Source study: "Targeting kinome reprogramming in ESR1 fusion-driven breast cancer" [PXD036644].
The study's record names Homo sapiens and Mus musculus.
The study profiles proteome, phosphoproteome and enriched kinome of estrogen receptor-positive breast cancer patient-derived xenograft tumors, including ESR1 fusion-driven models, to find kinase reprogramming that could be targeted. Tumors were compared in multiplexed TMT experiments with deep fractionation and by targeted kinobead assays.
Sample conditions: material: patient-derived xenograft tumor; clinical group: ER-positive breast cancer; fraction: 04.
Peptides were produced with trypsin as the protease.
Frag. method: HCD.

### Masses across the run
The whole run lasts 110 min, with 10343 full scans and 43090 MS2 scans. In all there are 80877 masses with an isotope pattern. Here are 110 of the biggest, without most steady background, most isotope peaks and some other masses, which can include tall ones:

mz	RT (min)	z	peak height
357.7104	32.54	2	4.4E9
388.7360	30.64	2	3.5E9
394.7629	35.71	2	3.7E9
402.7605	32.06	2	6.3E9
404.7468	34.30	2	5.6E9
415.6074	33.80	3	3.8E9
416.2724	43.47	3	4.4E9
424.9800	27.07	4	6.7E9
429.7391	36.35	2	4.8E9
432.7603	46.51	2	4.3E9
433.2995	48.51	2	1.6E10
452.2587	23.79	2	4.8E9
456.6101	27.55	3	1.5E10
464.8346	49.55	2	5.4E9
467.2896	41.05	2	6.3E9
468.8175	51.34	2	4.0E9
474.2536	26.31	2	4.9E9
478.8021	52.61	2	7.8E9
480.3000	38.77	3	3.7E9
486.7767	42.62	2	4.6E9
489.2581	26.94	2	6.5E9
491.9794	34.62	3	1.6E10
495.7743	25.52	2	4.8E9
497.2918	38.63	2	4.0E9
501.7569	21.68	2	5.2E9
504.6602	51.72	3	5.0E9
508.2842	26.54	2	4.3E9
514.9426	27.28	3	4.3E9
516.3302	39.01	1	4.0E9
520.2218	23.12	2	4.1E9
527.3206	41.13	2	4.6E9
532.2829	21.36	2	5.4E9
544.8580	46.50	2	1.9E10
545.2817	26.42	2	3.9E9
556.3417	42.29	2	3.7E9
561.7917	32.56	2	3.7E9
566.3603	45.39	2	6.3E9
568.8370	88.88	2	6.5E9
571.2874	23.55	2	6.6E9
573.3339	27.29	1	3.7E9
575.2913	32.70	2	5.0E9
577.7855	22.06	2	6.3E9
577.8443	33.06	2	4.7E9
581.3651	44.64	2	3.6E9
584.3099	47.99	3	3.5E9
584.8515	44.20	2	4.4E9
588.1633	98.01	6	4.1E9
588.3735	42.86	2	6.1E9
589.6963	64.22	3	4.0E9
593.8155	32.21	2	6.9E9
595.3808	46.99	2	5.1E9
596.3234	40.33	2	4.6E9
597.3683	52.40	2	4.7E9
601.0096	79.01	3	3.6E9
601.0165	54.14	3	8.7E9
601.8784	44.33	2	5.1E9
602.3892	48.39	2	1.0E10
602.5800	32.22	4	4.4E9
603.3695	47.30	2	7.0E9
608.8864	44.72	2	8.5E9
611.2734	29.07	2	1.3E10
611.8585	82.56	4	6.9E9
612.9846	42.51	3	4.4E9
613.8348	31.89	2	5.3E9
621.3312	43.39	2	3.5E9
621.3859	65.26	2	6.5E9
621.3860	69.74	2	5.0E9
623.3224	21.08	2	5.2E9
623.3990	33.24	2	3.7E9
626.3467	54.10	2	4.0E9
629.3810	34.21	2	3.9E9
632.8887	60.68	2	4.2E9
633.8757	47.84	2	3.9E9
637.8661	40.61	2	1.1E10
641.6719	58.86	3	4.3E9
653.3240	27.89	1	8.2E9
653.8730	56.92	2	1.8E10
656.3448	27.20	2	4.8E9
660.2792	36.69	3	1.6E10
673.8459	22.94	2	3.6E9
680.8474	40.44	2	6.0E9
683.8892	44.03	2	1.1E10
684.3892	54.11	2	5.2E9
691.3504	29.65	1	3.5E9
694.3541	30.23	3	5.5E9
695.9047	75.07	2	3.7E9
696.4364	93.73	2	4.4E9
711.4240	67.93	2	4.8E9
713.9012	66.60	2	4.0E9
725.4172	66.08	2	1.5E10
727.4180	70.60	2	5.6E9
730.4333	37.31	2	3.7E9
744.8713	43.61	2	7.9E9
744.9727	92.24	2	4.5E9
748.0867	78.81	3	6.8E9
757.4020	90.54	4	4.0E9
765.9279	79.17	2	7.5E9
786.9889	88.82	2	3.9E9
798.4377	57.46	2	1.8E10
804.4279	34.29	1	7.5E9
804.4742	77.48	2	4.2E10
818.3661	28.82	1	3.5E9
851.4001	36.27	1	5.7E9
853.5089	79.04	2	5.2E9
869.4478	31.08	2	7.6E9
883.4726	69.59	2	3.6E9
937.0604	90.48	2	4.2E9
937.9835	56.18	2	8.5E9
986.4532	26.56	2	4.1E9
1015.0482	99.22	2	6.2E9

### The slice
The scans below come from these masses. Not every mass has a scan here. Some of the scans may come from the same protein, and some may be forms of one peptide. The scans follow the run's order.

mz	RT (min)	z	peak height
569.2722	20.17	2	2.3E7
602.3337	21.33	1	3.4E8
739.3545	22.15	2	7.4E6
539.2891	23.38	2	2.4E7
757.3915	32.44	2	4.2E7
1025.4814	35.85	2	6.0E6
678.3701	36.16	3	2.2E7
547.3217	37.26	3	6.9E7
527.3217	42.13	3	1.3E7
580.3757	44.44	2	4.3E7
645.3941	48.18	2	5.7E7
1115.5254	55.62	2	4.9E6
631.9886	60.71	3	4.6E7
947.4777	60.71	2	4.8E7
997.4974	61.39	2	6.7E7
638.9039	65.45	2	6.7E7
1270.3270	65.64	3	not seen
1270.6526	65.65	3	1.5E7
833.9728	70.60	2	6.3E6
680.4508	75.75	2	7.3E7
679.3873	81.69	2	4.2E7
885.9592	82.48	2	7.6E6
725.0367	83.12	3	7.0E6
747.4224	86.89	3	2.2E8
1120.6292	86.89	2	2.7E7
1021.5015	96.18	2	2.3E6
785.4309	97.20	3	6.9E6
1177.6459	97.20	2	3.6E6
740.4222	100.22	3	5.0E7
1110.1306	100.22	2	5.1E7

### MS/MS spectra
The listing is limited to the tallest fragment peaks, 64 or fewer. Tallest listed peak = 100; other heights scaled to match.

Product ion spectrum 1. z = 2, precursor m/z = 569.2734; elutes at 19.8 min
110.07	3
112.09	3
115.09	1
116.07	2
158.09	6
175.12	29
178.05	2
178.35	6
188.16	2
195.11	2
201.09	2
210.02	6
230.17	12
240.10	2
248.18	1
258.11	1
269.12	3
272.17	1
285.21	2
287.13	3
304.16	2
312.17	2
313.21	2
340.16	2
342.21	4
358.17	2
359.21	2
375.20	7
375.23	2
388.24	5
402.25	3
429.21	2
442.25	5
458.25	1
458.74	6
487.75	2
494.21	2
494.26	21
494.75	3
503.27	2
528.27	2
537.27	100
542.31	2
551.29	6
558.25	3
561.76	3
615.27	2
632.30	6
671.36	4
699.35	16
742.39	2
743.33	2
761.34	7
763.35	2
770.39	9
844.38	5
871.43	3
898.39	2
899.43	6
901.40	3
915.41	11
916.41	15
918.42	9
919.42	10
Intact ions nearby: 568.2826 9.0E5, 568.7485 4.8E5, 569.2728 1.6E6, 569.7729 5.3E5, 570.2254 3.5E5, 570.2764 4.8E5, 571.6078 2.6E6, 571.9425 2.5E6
Marked peaks:
112.09	imm R-NH3
158.09	y1-NH3
175.12	y1
230.17	whole tag
287.13	y2-NH3
304.16	y2
358.17	y3-NH3
375.20	y3
442.25	b2-CH4SO
537.27	p-CH4SO^2+
615.27	y5-NH3
632.30	y5
699.35	b4-CH4SO
743.33	y6-H2O
761.34	y6
763.35	b4
770.39	b5-CH4SO
899.43	b6-CH4SO
Possible peptides:
1. [TMT6plex]-M[Oxidation]EQEAER (high)

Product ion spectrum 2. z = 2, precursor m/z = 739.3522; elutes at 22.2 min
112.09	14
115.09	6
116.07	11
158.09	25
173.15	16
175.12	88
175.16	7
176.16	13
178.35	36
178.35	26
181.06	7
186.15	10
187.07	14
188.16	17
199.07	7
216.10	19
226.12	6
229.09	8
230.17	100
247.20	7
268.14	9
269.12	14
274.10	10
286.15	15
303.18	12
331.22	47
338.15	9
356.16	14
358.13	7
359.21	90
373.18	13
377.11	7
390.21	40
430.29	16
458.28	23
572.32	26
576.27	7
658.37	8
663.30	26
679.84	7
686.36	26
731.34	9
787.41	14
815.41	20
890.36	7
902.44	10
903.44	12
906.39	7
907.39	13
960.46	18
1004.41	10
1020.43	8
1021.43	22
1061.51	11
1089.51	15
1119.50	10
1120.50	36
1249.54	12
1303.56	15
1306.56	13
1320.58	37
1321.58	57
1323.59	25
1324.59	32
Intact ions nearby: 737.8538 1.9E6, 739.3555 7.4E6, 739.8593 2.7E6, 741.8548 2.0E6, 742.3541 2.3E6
Marked peaks:
112.09	imm R-NH3
158.09	y1-NH3
175.12	y1
230.17	whole tag
274.10	int ESG
286.15	y2-NH3
303.18	y2
331.22	a1
358.13	int NNE
359.21	b1
373.18	y3-NH3
390.21	y3
430.29	a2
458.28	b2
572.32	b3
576.27	y5
658.37	a4
663.30	y6
686.36	b4
787.41	a5
815.41	b5
902.44	b6
903.44	b6 iso1
906.39	y8
1020.43	y9
1119.50	y10
Possible peptides:
1. [TMT6plex]-EVNNESGESQR (fairly high)

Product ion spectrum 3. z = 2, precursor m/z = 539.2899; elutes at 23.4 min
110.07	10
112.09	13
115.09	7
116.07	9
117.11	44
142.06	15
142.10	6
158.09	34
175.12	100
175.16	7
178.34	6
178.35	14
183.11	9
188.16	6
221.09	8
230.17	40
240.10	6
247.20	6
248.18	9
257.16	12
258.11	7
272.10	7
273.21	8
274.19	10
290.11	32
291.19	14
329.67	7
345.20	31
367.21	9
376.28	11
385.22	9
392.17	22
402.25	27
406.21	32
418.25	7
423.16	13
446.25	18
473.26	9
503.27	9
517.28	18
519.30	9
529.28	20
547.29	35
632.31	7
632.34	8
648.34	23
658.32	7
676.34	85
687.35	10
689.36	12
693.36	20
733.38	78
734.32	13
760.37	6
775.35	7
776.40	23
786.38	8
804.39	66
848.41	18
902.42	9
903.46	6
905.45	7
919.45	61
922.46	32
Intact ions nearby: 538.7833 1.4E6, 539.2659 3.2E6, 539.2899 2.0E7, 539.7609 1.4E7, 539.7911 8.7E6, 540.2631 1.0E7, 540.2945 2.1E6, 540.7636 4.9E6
Marked peaks:
112.09	imm R-NH3
158.09	y1-NH3
175.12	y1
230.17	whole tag
240.10	int EQ-H2O
257.16	y2-NH3
258.11	int EQ
274.19	y2
345.20	b1
385.22	y3-NH3
402.25	y3
418.25	a2
446.25	b2
519.30	a3
529.28	b3-H2O
547.29	b3
632.34	y5
648.34	a4
658.32	b4-H2O
676.34	b4
733.38	y6
776.40	a5
786.38	b5-H2O
804.39	b5
903.46	b6
Possible peptides:
1. [TMT6plex]-DTTEQVR (high)

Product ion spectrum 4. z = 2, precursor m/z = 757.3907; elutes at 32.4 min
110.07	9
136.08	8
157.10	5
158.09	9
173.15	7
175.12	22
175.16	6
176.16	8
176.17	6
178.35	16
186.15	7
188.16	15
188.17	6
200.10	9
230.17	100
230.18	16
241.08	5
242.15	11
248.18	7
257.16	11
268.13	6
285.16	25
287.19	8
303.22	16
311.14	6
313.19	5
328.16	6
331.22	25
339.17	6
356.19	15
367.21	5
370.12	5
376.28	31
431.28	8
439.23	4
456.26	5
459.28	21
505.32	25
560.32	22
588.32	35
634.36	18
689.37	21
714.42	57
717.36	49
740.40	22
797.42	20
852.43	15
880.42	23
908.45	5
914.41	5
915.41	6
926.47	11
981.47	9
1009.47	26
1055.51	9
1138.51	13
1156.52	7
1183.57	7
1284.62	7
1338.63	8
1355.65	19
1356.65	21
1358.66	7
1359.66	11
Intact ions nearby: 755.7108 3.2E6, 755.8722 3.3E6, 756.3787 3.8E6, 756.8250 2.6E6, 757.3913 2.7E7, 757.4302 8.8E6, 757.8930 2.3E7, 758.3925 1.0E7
Marked peaks:
136.08	imm Y
230.17	whole tag
303.22	a1
331.22	b1
376.28	y1
431.28	a2
459.28	b2
505.32	y2
560.32	a3
588.32	b3
634.36	y3
689.37	a4
717.36	b4
797.42	y4
852.43	a5
880.42	b5
908.45	y5-H2O
926.47	y5
981.47	a6
1009.47	b6
1055.51	y6
1138.51	b7
1183.57	y7
Possible peptides:
1. [TMT6plex]-TQEEYEEK[TMT6plex] (high)

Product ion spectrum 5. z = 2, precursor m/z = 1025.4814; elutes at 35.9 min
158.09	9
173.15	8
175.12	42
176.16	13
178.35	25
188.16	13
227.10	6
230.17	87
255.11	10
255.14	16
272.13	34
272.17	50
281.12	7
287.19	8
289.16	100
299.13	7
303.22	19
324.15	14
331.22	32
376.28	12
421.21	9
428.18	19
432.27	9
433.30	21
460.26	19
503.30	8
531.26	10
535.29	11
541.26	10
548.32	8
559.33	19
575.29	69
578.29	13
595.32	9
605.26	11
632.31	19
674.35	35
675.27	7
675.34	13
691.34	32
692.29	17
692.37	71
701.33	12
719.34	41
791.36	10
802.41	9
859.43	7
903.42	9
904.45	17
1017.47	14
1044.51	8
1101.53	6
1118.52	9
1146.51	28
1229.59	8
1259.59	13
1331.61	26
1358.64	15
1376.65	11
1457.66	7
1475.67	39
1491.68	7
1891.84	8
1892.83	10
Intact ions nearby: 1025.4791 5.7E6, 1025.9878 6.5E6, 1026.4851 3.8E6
Marked peaks:
158.09	y1-NH3
175.12	y1
230.17	whole tag
272.13	y2-NH3
281.12	int PSN-H2O
289.16	y2
299.13	int PSN
303.22	a1
331.22	b1
428.18	int PSNE
432.27	a2
460.26	b2
541.26	int PSNEL
575.29	b3
605.26	y6
632.31	b4
675.27	y7-NH3
691.34	a5
692.29	y7
701.33	b5-H2O
719.34	b5
791.36	y8
903.42	b7
904.45	y9
1017.47	b8
1118.52	a9
1146.51	b9
1259.59	b10
1331.61	y13
1457.66	y15-H2O
1475.67	y15
Possible peptides:
1. [TMT6plex]-TEDGSPSNELVSGGSDNR (high)

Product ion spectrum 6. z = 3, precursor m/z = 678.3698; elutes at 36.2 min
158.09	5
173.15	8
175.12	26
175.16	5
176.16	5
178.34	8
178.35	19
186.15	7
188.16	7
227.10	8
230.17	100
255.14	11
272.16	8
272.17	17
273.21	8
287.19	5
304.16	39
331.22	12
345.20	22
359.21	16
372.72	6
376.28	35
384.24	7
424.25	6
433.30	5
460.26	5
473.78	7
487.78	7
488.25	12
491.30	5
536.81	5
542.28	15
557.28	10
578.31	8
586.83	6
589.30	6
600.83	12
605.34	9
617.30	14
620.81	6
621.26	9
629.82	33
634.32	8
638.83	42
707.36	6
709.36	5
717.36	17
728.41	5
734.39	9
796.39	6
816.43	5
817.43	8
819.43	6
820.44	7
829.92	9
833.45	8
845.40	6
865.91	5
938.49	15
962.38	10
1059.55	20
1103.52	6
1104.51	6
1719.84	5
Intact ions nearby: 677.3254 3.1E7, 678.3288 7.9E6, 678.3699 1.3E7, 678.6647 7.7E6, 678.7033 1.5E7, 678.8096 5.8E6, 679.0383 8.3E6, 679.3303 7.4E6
Marked peaks:
230.17	whole tag
331.22	a1
359.21	b1
376.28	y1
460.26	a2
487.78	b4^2+
488.25	b2
491.30	y2
589.30	a3
600.83	b6^2+
605.34	y3
617.30	b3
717.36	y4-NH3
734.39	y4
816.43	y5-NH3
833.45	y5
1059.55	y7
Possible peptides:
1. [TMT6plex]-EEEK[TMT6plex]PEVENDK[TMT6plex] (high)

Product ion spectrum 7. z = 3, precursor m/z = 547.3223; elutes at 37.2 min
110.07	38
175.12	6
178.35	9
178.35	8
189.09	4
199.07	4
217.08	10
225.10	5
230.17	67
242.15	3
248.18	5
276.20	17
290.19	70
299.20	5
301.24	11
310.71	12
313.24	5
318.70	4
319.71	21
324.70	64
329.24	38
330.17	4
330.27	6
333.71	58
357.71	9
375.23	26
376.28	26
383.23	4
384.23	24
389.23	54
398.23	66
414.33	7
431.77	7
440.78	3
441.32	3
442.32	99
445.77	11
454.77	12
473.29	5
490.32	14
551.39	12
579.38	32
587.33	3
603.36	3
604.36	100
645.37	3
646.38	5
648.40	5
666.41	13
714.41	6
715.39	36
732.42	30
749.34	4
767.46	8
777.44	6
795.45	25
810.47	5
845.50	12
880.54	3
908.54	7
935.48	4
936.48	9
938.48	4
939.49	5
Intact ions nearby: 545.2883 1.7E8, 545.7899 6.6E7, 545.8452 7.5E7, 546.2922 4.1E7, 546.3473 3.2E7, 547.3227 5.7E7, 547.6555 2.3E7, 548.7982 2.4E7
Marked peaks:
110.07	imm H
189.09	int SE-CO
199.07	int SE-H2O
217.08	int SE
225.10	int HS
230.17	whole tag
242.15	int LQ
290.19	b3^2+
301.24	a1
324.70	b4-H2O^2+
329.24	b1
330.17	int SEL
333.71	b4^2+
376.28	y1
389.23	b5-H2O^2+
398.23	b5^2+
414.33	a2
442.32	b2
445.77	b6-H2O^2+
454.77	b6^2+
473.29	y2-NH3
490.32	y2
551.39	a3
579.38	b3
587.33	y4-NH3
604.36	y4
648.40	b4-H2O
666.41	b4
715.39	y5-NH3
732.42	y5
767.46	a5
777.44	b5-H2O
795.45	b5
845.50	y6
880.54	a6
908.54	b6
Possible peptides:
1. [TMT6plex]-VIHSELQGGNK[TMT6plex] (high)

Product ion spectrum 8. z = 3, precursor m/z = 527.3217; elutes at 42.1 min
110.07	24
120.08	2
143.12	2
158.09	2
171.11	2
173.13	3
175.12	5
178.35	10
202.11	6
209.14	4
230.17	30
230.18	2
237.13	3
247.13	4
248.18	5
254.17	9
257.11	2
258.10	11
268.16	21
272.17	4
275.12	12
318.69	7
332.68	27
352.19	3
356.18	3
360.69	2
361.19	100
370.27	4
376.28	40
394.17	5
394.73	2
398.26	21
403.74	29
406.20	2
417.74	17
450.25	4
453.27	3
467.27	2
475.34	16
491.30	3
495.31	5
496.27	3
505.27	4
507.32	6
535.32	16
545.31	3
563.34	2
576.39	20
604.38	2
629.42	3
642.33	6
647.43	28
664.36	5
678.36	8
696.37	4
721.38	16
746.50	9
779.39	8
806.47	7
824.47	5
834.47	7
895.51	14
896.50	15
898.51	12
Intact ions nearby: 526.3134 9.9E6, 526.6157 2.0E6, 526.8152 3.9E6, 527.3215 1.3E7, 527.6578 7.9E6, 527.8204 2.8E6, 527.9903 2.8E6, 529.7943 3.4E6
Marked peaks:
110.07	imm H
143.12	int GL-CO
171.11	int GL
230.17	whole tag
268.16	b3^2+
332.68	b4^2+
352.19	b5-H2O^2+
361.19	b5^2+
370.27	a2
376.28	y1
398.26	b2
417.74	b6^2+
467.27	b7^2+
475.34	y2
507.32	a3
535.32	b3
576.39	y3
629.42	y4-H2O
647.43	y4
664.36	b4
721.38	b5
746.50	y5
806.47	a6
834.47	b6
Possible peptides:
1. [TMT6plex]-PAHEGLVATVK[TMT6plex] (high)

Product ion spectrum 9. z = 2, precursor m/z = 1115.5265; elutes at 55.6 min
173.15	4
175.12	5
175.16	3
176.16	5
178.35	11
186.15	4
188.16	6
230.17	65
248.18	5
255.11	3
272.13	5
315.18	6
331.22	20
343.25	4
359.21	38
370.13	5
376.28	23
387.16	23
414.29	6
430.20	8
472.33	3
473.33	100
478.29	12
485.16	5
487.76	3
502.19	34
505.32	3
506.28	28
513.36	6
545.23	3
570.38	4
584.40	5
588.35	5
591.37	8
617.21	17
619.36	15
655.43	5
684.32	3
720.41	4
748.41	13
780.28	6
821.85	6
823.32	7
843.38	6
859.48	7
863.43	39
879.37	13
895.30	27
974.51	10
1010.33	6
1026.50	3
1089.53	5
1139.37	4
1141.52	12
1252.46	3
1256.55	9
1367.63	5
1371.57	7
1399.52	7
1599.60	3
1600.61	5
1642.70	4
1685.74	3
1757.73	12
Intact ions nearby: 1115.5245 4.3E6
Marked peaks:
230.17	whole tag
272.13	int DR
331.22	a1
359.21	b1
376.28	y1
387.16	int DDR
473.33	y2
478.29	a2
502.19	int DDDR
506.28	b2
588.35	y3
591.37	a3
619.36	b3
684.32	y9^2+
720.41	a4
748.41	b4
821.85	b11^2+
859.48	y5
863.43	b5
879.37	b12^2+
974.51	y6
1026.50	b6
1089.53	y7
1141.52	b7
1256.55	b8
1367.63	y9
1371.57	b9
1642.70	b11
1757.73	b12
Possible peptides:
1. [TMT6plex]-EFLEDYDDDRDDPK[TMT6plex] (high)

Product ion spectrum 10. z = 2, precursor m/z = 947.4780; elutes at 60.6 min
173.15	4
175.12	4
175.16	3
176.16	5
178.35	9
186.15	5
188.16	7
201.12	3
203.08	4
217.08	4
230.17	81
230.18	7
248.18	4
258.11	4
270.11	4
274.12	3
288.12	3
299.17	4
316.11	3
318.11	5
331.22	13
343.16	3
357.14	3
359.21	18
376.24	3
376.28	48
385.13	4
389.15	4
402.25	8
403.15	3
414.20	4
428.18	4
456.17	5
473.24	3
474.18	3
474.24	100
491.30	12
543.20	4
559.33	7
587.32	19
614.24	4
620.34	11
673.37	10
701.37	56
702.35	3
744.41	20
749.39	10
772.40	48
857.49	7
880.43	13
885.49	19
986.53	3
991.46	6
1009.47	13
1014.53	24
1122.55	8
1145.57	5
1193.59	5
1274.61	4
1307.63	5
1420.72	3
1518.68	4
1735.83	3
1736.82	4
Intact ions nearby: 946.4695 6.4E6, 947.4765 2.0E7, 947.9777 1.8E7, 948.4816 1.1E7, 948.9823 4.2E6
Marked peaks:
230.17	whole tag
299.17	int INA
331.22	a1
343.16	int DIN
359.21	b1
376.28	y1
414.20	int DINA
474.24	b2
491.30	y2
559.33	a3
587.32	b3
620.34	y3
673.37	a4
701.37	b4
702.35	y10-NH3^2+
744.41	a5
749.39	y4
772.40	b5
857.49	a6
880.43	y5
885.49	b6
986.53	a7
991.46	y6-H2O
1009.47	y6
1014.53	b7
1122.55	y7
1145.57	b8
1193.59	y8
1274.61	b9
1307.63	y9
1420.72	y10
1518.68	b11
Possible peptides:
1. [TMT6plex]-EDINAIEMEEDK[TMT6plex] (high)

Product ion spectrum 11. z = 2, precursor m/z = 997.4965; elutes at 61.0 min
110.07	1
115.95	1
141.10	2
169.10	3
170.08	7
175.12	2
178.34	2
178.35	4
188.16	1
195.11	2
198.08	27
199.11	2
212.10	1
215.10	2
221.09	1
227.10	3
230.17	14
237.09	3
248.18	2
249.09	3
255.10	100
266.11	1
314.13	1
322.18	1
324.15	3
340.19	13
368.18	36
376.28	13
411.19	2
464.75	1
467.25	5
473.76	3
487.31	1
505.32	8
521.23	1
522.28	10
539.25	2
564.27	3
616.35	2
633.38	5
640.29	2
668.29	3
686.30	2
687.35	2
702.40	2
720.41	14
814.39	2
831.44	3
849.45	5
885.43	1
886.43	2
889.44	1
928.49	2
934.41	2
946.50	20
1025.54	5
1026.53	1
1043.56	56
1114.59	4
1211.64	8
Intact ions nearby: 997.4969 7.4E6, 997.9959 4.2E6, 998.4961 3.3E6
Marked peaks: -
Possible peptides: no confident match

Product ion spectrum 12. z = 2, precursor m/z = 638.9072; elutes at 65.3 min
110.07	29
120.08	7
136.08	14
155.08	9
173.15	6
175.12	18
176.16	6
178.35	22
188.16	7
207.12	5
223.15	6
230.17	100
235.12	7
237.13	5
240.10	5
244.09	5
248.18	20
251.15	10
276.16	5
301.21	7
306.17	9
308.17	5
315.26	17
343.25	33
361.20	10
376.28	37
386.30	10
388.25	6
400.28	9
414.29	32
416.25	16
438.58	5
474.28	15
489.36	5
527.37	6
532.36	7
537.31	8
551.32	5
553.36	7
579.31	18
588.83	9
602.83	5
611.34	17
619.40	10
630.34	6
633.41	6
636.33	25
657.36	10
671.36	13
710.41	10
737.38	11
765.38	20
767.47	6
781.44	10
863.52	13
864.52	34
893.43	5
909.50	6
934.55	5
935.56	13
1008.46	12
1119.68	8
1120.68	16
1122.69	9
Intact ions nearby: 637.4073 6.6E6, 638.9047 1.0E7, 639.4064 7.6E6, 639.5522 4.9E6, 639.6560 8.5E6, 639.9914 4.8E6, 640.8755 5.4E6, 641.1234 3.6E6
Marked peaks:
120.08	imm F
230.17	whole tag
315.26	a1
343.25	b1
376.28	y1
386.30	a2
414.29	b2
532.36	y3
619.40	y4
863.52	y6
934.55	y7
Possible peptides:
1. [TMT6plex]-LAPFSGVK[TMT6plex] (fairly high)

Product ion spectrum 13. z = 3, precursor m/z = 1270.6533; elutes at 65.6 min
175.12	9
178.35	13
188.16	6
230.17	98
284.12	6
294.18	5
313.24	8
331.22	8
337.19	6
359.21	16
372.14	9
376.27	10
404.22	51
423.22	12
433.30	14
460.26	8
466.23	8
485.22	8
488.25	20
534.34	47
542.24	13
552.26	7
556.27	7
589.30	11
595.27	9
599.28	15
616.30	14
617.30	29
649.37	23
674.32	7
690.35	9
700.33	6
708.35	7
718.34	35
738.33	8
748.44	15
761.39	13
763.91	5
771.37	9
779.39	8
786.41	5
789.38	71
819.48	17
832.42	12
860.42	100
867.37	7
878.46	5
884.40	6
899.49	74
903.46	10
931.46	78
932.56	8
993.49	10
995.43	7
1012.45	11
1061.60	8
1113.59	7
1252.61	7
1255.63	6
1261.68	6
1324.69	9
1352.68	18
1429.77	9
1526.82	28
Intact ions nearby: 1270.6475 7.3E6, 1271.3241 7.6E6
Marked peaks:
230.17	whole tag
294.18	int PPV
331.22	a1
337.19	int AAPP
359.21	b1
376.27	y1
423.22	int PPVE
433.30	y2
460.26	a2
466.23	int PPAAE
488.25	b2
534.34	y3
552.26	int PPVEE
589.30	a3
595.27	int PPAAEE
617.30	b3
649.37	y4
690.35	a4
700.33	b4-H2O
718.34	b4
748.44	y5
761.39	a5
763.91	y13^2+
771.37	b5-H2O
789.38	b5
819.48	y6
832.42	a6
860.42	b6
903.46	a7
931.46	b7
932.56	y7
1061.60	y8
1261.68	y10
1429.77	y12
1526.82	y13
Possible peptides:
1. [TMT6plex]-EEETAAAPPVEEGEEQK[TMT6plex]PPAAEELAVDTGK[TMT6plex] with an M+1 precursor (fairly high)
2. [TMT6plex]-EEETAAAPPVEEGEEQ[Deamidated]K[TMT6plex]PPAAEELAVDTGK[TMT6plex] (very low)
Either deamidation, or the instrument picked a heavier isotope.

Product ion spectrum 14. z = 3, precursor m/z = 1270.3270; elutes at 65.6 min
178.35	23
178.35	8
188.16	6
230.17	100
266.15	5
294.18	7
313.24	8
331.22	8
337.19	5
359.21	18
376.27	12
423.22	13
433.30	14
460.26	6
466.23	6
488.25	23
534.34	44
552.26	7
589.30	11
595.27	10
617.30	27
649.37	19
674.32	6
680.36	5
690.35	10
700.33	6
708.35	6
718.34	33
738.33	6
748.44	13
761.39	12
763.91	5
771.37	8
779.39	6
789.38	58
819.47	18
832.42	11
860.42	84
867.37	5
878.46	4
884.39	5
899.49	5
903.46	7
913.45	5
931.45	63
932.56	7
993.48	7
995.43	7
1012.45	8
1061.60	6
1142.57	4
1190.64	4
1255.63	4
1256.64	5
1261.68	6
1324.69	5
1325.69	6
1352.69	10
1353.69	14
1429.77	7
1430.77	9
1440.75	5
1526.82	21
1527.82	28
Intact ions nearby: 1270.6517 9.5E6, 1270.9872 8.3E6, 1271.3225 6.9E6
Marked peaks:
230.17	whole tag
266.15	int APP
294.18	int PPV
331.22	a1
337.19	int AAPP
359.21	b1
376.27	y1
423.22	int PPVE
433.30	y2
460.26	a2
466.23	int PPAAE
488.25	b2
534.34	y3
552.26	int PPVEE
589.30	a3
595.27	int PPAAEE
617.30	b3
649.37	y4
690.35	a4
700.33	b4-H2O
718.34	b4
748.44	y5
761.39	a5
763.91	y13^2+
771.37	b5-H2O
789.38	b5
819.47	y6
832.42	a6
860.42	b6
903.46	a7
913.45	b7-H2O
931.45	b7
932.56	y7
1061.60	y8
1190.64	y9
1261.68	y10
1429.77	y12
1430.77	y12 iso1
1526.82	y13
1527.82	y13 iso1
Possible peptides:
1. [TMT6plex]-EEETAAAPPVEEGEEQK[TMT6plex]PPAAEELAVDTGK[TMT6plex] (high)

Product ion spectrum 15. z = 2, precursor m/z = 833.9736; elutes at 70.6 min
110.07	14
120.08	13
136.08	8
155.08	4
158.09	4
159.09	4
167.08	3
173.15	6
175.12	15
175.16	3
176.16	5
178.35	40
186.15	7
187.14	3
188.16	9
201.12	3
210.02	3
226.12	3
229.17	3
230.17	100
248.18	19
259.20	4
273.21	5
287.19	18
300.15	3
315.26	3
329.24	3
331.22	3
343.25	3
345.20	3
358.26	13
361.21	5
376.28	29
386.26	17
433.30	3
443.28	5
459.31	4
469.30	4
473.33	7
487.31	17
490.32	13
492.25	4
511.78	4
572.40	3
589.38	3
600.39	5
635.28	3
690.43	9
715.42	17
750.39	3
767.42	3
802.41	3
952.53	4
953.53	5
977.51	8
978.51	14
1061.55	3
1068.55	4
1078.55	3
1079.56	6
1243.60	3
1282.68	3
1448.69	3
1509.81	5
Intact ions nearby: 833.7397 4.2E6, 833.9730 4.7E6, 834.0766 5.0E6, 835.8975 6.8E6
Marked peaks:
120.08	imm F
230.17	whole tag
259.20	a1
287.19	b1
358.26	a2
376.28	y1
386.26	b2
459.31	a3
469.30	b3-H2O
487.31	b3
490.32	y2
572.40	a4
589.38	y3
600.39	b4
690.43	y4
715.42	b5
952.53	y6
953.53	y6 iso1
977.51	b7
1078.55	b8
Possible peptides:
1. [TMT6plex]-GVTIDFDTVNK[TMT6plex] (high)

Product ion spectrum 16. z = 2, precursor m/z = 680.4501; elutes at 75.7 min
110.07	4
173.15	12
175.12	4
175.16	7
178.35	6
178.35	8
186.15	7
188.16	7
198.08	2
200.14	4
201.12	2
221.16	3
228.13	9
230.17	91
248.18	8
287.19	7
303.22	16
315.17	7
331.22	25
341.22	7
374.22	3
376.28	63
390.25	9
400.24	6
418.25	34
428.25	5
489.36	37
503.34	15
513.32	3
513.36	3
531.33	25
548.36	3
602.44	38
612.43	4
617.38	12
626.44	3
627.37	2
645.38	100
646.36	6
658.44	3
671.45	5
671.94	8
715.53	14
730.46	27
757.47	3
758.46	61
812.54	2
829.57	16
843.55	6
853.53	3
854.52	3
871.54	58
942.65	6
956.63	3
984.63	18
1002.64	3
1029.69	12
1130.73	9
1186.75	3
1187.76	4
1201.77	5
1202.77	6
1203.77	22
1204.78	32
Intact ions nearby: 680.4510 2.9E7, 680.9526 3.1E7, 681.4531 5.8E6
Marked peaks:
200.14	int LN-CO
201.12	int SL
228.13	int LN
230.17	whole tag
303.22	a1
315.17	int SLN
331.22	b1
341.22	int LNI
376.28	y1
390.25	a2
400.24	b2-H2O
418.25	b2
428.25	int SLNI
489.36	y2
503.34	a3
513.32	b3-H2O
531.33	b3
602.44	y3
617.38	a4
627.37	b4-H2O
645.38	b4
671.45	p-H2O^2+
671.94	p-NH3^2+
715.53	y4
730.46	a5
758.46	b5
812.54	y5-NH3
829.57	y5
843.55	a6
853.53	b6-H2O
854.52	b6-NH3
871.54	b6
942.65	y6
956.63	a7
984.63	b7
1029.69	y7
Possible peptides:
1. [TMT6plex]-TSLNILIK[TMT6plex] (high)

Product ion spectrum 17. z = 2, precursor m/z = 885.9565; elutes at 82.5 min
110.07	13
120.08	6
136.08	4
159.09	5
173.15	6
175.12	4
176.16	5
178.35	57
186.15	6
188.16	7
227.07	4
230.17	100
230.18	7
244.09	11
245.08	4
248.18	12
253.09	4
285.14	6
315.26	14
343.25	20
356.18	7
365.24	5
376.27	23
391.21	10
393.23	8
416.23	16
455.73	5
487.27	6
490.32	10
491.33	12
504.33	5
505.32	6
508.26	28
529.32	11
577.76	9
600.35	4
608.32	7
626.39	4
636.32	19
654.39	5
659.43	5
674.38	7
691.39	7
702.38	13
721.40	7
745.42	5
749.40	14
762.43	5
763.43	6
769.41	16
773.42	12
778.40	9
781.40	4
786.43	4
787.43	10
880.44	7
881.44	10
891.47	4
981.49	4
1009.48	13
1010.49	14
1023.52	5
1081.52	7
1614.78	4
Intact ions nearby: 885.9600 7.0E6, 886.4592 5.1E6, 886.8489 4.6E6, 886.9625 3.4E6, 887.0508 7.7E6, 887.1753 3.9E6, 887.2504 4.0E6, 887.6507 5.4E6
Marked peaks:
136.08	imm Y
159.09	imm W
230.17	whole tag
365.24	a1
376.27	y1
393.23	b1
505.32	y2
508.26	b2
608.32	a3
636.32	b3
691.39	y3
721.40	a4
749.40	b4
762.43	y4
880.44	b5
891.47	y5
981.49	a6
1009.48	b6
1010.49	b6 iso1
Possible peptides:
1. [TMT6plex]-YDQLMEAWEK[TMT6plex] (high)

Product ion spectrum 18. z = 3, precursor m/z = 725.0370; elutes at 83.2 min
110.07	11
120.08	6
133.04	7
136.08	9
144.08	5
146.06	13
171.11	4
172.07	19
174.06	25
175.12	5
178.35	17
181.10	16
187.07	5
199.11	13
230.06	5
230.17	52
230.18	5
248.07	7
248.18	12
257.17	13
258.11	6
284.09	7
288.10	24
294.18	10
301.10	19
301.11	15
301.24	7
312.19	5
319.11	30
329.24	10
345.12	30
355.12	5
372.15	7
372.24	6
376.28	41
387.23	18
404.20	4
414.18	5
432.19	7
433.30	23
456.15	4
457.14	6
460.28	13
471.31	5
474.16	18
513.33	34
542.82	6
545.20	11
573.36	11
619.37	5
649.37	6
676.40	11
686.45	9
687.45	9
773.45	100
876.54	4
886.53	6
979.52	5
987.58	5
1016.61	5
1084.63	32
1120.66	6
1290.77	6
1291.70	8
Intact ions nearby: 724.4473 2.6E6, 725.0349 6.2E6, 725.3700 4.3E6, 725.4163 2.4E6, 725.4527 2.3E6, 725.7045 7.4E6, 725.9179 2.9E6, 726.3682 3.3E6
Marked peaks:
110.07	imm H
133.04	imm C(cam)
136.08	imm Y
144.08	int NG-CO
146.06	a1
171.11	int PT-CO
172.07	int NG
174.06	b1
181.10	int PT-H2O
187.07	int GE
199.11	int PT
230.06	int C[Carbamidomethyl]S-H2O
230.17	whole tag
248.07	int C[Carbamidomethyl]S
257.17	y2^2+
258.11	int GEA
288.10	b2
294.18	int LPT-H2O
301.10	int C[Carbamidomethyl]SA-H2O
301.11	int NGE
312.19	int LPT
319.11	int C[Carbamidomethyl]SA
345.12	b3
372.15	int NGEA
376.28	y1
387.23	y4^2+
432.19	int AIC[Carbamidomethyl]S
456.15	b4-H2O
457.14	b4-NH3
474.16	b4
513.33	y2
542.82	y7^2+
545.20	b5
676.40	y3
773.45	y4
886.53	y5
987.58	y6
1084.63	y7
Possible peptides:
1. [Acetyl]-MNGEAIC[Carbamidomethyl]SALPTIPYHK[TMT6plex] (high)

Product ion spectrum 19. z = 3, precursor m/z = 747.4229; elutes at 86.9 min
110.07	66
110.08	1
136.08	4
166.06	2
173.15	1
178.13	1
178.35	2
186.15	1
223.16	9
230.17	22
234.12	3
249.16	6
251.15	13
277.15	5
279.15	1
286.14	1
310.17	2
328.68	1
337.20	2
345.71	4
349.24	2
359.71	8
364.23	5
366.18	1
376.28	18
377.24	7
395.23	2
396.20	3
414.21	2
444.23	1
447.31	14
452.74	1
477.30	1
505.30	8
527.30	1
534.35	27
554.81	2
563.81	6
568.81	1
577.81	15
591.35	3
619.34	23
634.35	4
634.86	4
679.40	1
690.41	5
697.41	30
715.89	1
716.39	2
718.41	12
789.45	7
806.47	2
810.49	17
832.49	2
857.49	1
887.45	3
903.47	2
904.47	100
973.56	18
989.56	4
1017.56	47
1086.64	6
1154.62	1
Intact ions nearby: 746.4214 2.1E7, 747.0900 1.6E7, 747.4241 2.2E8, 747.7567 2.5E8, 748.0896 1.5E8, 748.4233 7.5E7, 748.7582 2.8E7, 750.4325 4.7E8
Marked peaks:
110.07	imm H
136.08	imm Y
223.16	int LH-CO
230.17	whole tag
249.16	int LY-CO
251.15	int LH
277.15	int LY
286.14	int VAD
349.24	a1
364.23	int LHL
366.18	int DLH
376.28	y1
377.24	b1
414.21	int HLY
447.31	y2
477.30	a2
505.30	b2
527.30	int LHLY
534.35	y3
568.81	b8-H2O^2+
577.81	b8^2+
591.35	a3
619.34	b3
634.35	b9^2+
634.86	b9^2+ iso1
679.40	y4-H2O
690.41	a4
697.41	y4
715.89	b10^2+
716.39	b10^2+ iso1
718.41	b4
789.45	b5
810.49	y5
887.45	b6-NH3
904.47	b6
973.56	y6
989.56	a7
1017.56	b7
1086.64	y7
1154.62	b8
Possible peptides:
1. [TMT6plex]-FQNVADLHLYLYSAK[TMT6plex] (high)

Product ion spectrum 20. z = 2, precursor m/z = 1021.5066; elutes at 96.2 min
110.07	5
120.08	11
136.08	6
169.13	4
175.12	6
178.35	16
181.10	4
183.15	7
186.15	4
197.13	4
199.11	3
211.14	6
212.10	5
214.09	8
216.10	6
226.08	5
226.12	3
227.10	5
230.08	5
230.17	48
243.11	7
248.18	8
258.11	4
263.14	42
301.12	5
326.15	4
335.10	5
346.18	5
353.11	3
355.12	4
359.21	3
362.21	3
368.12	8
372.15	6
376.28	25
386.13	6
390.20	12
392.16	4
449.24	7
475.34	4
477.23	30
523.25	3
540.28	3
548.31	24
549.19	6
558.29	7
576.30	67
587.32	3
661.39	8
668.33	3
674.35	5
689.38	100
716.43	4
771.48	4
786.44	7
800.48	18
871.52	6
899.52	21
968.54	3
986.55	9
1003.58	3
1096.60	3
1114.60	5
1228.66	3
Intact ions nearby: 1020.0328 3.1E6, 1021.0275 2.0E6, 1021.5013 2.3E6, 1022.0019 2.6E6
Marked peaks:
120.08	imm F
183.15	int LP-CO
211.14	int LP
216.10	int SQ
230.17	whole tag
243.11	int QN
258.11	int QE
263.14	y2
346.18	y3-CH4SO
362.21	a1
372.15	int NQE
390.20	b1
392.16	y3-H2O
449.24	a2
477.23	b2
540.28	int PLSQN
548.31	a3
558.29	b3-H2O
576.30	b3
661.39	a4
668.33	int PLSQNQ
689.38	b4
786.44	b5
871.52	a6
899.52	b6
968.54	b7-H2O
986.55	b7
1096.60	b8-H2O
1114.60	b8
1228.66	b9
Possible peptides:
1. [TMT6plex]-C[Carbamidomethyl]SVLPLSQNQEFM[Oxidation]PF (fairly high)

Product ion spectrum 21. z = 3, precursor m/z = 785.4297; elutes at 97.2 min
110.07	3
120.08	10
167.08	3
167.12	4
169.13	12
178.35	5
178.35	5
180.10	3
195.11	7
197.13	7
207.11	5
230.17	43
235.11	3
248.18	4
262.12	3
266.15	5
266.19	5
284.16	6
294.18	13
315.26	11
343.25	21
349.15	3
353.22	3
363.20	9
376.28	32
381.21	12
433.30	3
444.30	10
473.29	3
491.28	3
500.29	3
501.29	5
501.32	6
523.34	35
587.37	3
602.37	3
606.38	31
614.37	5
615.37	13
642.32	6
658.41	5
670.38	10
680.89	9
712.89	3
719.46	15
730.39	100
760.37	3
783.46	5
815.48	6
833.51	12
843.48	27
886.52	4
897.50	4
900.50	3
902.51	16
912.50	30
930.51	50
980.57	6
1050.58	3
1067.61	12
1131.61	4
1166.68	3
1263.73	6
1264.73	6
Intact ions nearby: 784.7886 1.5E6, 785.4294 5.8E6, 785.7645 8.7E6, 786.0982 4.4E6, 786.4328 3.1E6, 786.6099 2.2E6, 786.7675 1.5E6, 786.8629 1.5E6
Marked peaks:
120.08	imm F
167.12	int PP-CO
169.13	int PV-CO
195.11	int PP
197.13	int PV
207.11	int SF-CO
230.17	whole tag
235.11	int SF
262.12	int FN
266.15	int PVS-H2O
284.16	int PVS
294.18	int PPV
315.26	a1
343.25	b1
349.15	int SFN
376.28	y1
381.21	int SPPV
444.30	b2
501.32	b3
523.34	y2
587.37	a4
606.38	y3-CH4SO
615.37	b4
642.32	int PPVSFN
670.38	y3
680.89	y10-CH4SO^2+
712.89	y10^2+
719.46	y4-CH4SO
730.39	b5
783.46	y4
815.48	a6
833.51	y5-CH4SO
843.48	b6
897.50	y5
902.51	a7
912.50	b7-H2O
930.51	b7
980.57	y6-CH4SO
1067.61	y7-CH4SO
1131.61	y7
1166.68	y8-CH4SO
1263.73	y9-CH4SO
1264.73	y9-CH4SO iso1
Possible peptides:
1. [TMT6plex]-ITGNDLSPPVSFNLM[Oxidation]FK[TMT6plex] (high)

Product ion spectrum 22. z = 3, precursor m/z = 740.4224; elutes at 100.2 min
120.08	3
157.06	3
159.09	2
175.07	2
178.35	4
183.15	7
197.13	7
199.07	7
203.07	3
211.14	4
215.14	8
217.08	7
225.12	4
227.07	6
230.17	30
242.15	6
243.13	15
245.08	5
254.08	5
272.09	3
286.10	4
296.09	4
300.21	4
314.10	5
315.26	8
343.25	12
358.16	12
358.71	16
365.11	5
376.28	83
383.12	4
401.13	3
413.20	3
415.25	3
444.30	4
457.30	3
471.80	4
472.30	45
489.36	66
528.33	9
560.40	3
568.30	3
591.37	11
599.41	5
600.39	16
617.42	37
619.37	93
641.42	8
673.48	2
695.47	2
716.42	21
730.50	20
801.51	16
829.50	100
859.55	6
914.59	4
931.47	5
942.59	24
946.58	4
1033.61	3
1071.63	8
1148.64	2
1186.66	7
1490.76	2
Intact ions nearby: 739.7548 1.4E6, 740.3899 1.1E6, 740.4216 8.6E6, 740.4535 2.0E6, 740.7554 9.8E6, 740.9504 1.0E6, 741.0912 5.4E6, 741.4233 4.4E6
Marked peaks:
120.08	imm F
157.06	int SS-H2O
175.07	int SS
183.15	int PI-CO
199.07	int SE-H2O
203.07	int DS
211.14	int PI
215.14	int LE-CO
217.08	int SE
225.12	int LE-H2O
227.07	int ED-H2O
230.17	whole tag
242.15	int LQ
243.13	int LE
245.08	int ED
315.26	a1
343.25	b1
358.16	int LED
376.28	y1
444.30	a2
472.30	b2
489.36	y2
568.30	int PILED
591.37	a3
599.41	y3-H2O
600.39	y3-NH3
617.42	y3
619.37	b3
716.42	b4
730.50	y4
801.51	a5
829.50	b5
859.55	y5
914.59	a6
942.59	b6
946.58	y6
1033.61	y7
1071.63	b7
1148.64	y8
1186.66	b8
Possible peptides:
1. [TMT6plex]-IEFPILEDSSELQLK[TMT6plex] (high)

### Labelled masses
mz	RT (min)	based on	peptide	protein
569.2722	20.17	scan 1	[TMT6plex]-M[Oxidation]EQEAER	RBM25
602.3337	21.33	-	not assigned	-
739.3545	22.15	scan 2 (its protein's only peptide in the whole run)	[TMT6plex]-EVNNESGESQR	AVEN (rests on one peptide)
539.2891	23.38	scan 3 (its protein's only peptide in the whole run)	[TMT6plex]-DTTEQVR	Atxn2 (rests on one peptide)
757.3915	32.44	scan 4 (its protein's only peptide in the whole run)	[TMT6plex]-TQEEYEEK[TMT6plex]	Vcan (rests on one peptide)
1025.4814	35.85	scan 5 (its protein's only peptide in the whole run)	[TMT6plex]-TEDGSPSNELVSGGSDNR	Elp2 (rests on one peptide)
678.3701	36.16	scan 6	[TMT6plex]-EEEK[TMT6plex]PEVENDK[TMT6plex]	NCOR2
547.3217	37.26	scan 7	[TMT6plex]-VIHSELQGGNK[TMT6plex]	CD109
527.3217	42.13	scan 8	[TMT6plex]-PAHEGLVATVK[TMT6plex]	NCOR2
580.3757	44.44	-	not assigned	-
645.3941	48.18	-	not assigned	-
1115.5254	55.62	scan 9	[TMT6plex]-EFLEDYDDDRDDPK[TMT6plex]	RBM25
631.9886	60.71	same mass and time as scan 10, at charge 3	[TMT6plex]-EDINAIEMEEDK[TMT6plex]	RBM25
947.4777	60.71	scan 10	[TMT6plex]-EDINAIEMEEDK[TMT6plex]	RBM25
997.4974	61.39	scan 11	not assigned	-
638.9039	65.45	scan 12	[TMT6plex]-LAPFSGVK[TMT6plex]	NCOR2
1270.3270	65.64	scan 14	[TMT6plex]-EEETAAAPPVEEGEEQK[TMT6plex]PPAAEELAVDTGK[TMT6plex]	NCOR2
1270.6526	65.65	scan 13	[TMT6plex]-EEETAAAPPVEEGEEQK[TMT6plex]PPAAEELAVDTGK[TMT6plex] with an M+1 precursor	NCOR2
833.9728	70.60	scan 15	[TMT6plex]-GVTIDFDTVNK[TMT6plex]	GARS1
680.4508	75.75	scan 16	[TMT6plex]-TSLNILIK[TMT6plex]	CD109
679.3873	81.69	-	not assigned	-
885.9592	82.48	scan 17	[TMT6plex]-YDQLMEAWEK[TMT6plex]	NCOR2 (or a close relative)
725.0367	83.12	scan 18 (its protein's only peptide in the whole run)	[Acetyl]-MNGEAIC[Carbamidomethyl]SALPTIPYHK[TMT6plex]	RIPK2 (rests on one peptide)
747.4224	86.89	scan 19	[TMT6plex]-FQNVADLHLYLYSAK[TMT6plex]	GARS1
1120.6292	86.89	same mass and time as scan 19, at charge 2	[TMT6plex]-FQNVADLHLYLYSAK[TMT6plex]	GARS1
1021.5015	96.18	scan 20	[TMT6plex]-C[Carbamidomethyl]SVLPLSQNQEFM[Oxidation]PF	GARS1
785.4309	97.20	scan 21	[TMT6plex]-ITGNDLSPPVSFNLM[Oxidation]FK[TMT6plex]	GARS1
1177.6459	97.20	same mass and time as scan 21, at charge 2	[TMT6plex]-ITGNDLSPPVSFNLM[Oxidation]FK[TMT6plex]	GARS1
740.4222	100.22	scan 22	[TMT6plex]-IEFPILEDSSELQLK[TMT6plex]	CD109
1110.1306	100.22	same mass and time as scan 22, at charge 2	[TMT6plex]-IEFPILEDSSELQLK[TMT6plex]	CD109

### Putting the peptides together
- Scans 1, 9 and 10: 3 peptides of RNA-binding protein 25 (RBM25, P49756, Homo sapiens). These scans cover residues 262-273, 498-511 and 565-571 of its 843 residues.
- Scans 6, 8, 12, 13, 14 and 17: 5 peptides of Nuclear receptor corepressor 2 (NCOR2, Q9Y618, Homo sapiens). These scans cover residues 302-311, 532-542, 828-857, 1161-1168 and 1409-1419 of its 2514 residues. 1 of the peptides could also come from a close relative.
- Scans 7, 16 and 22: 3 peptides of CD109 antigen (CD109, Q6YHK3, Homo sapiens). These scans cover residues 162-169, 430-444 and 1033-1043 of its 1445 residues.
- Scans 15, 19, 20 and 21: 4 peptides of Glycine--tRNA ligase (GARS1, P41250, Homo sapiens). These scans cover residues 267-283, 365-379, 616-630 and 669-679 of its 739 residues.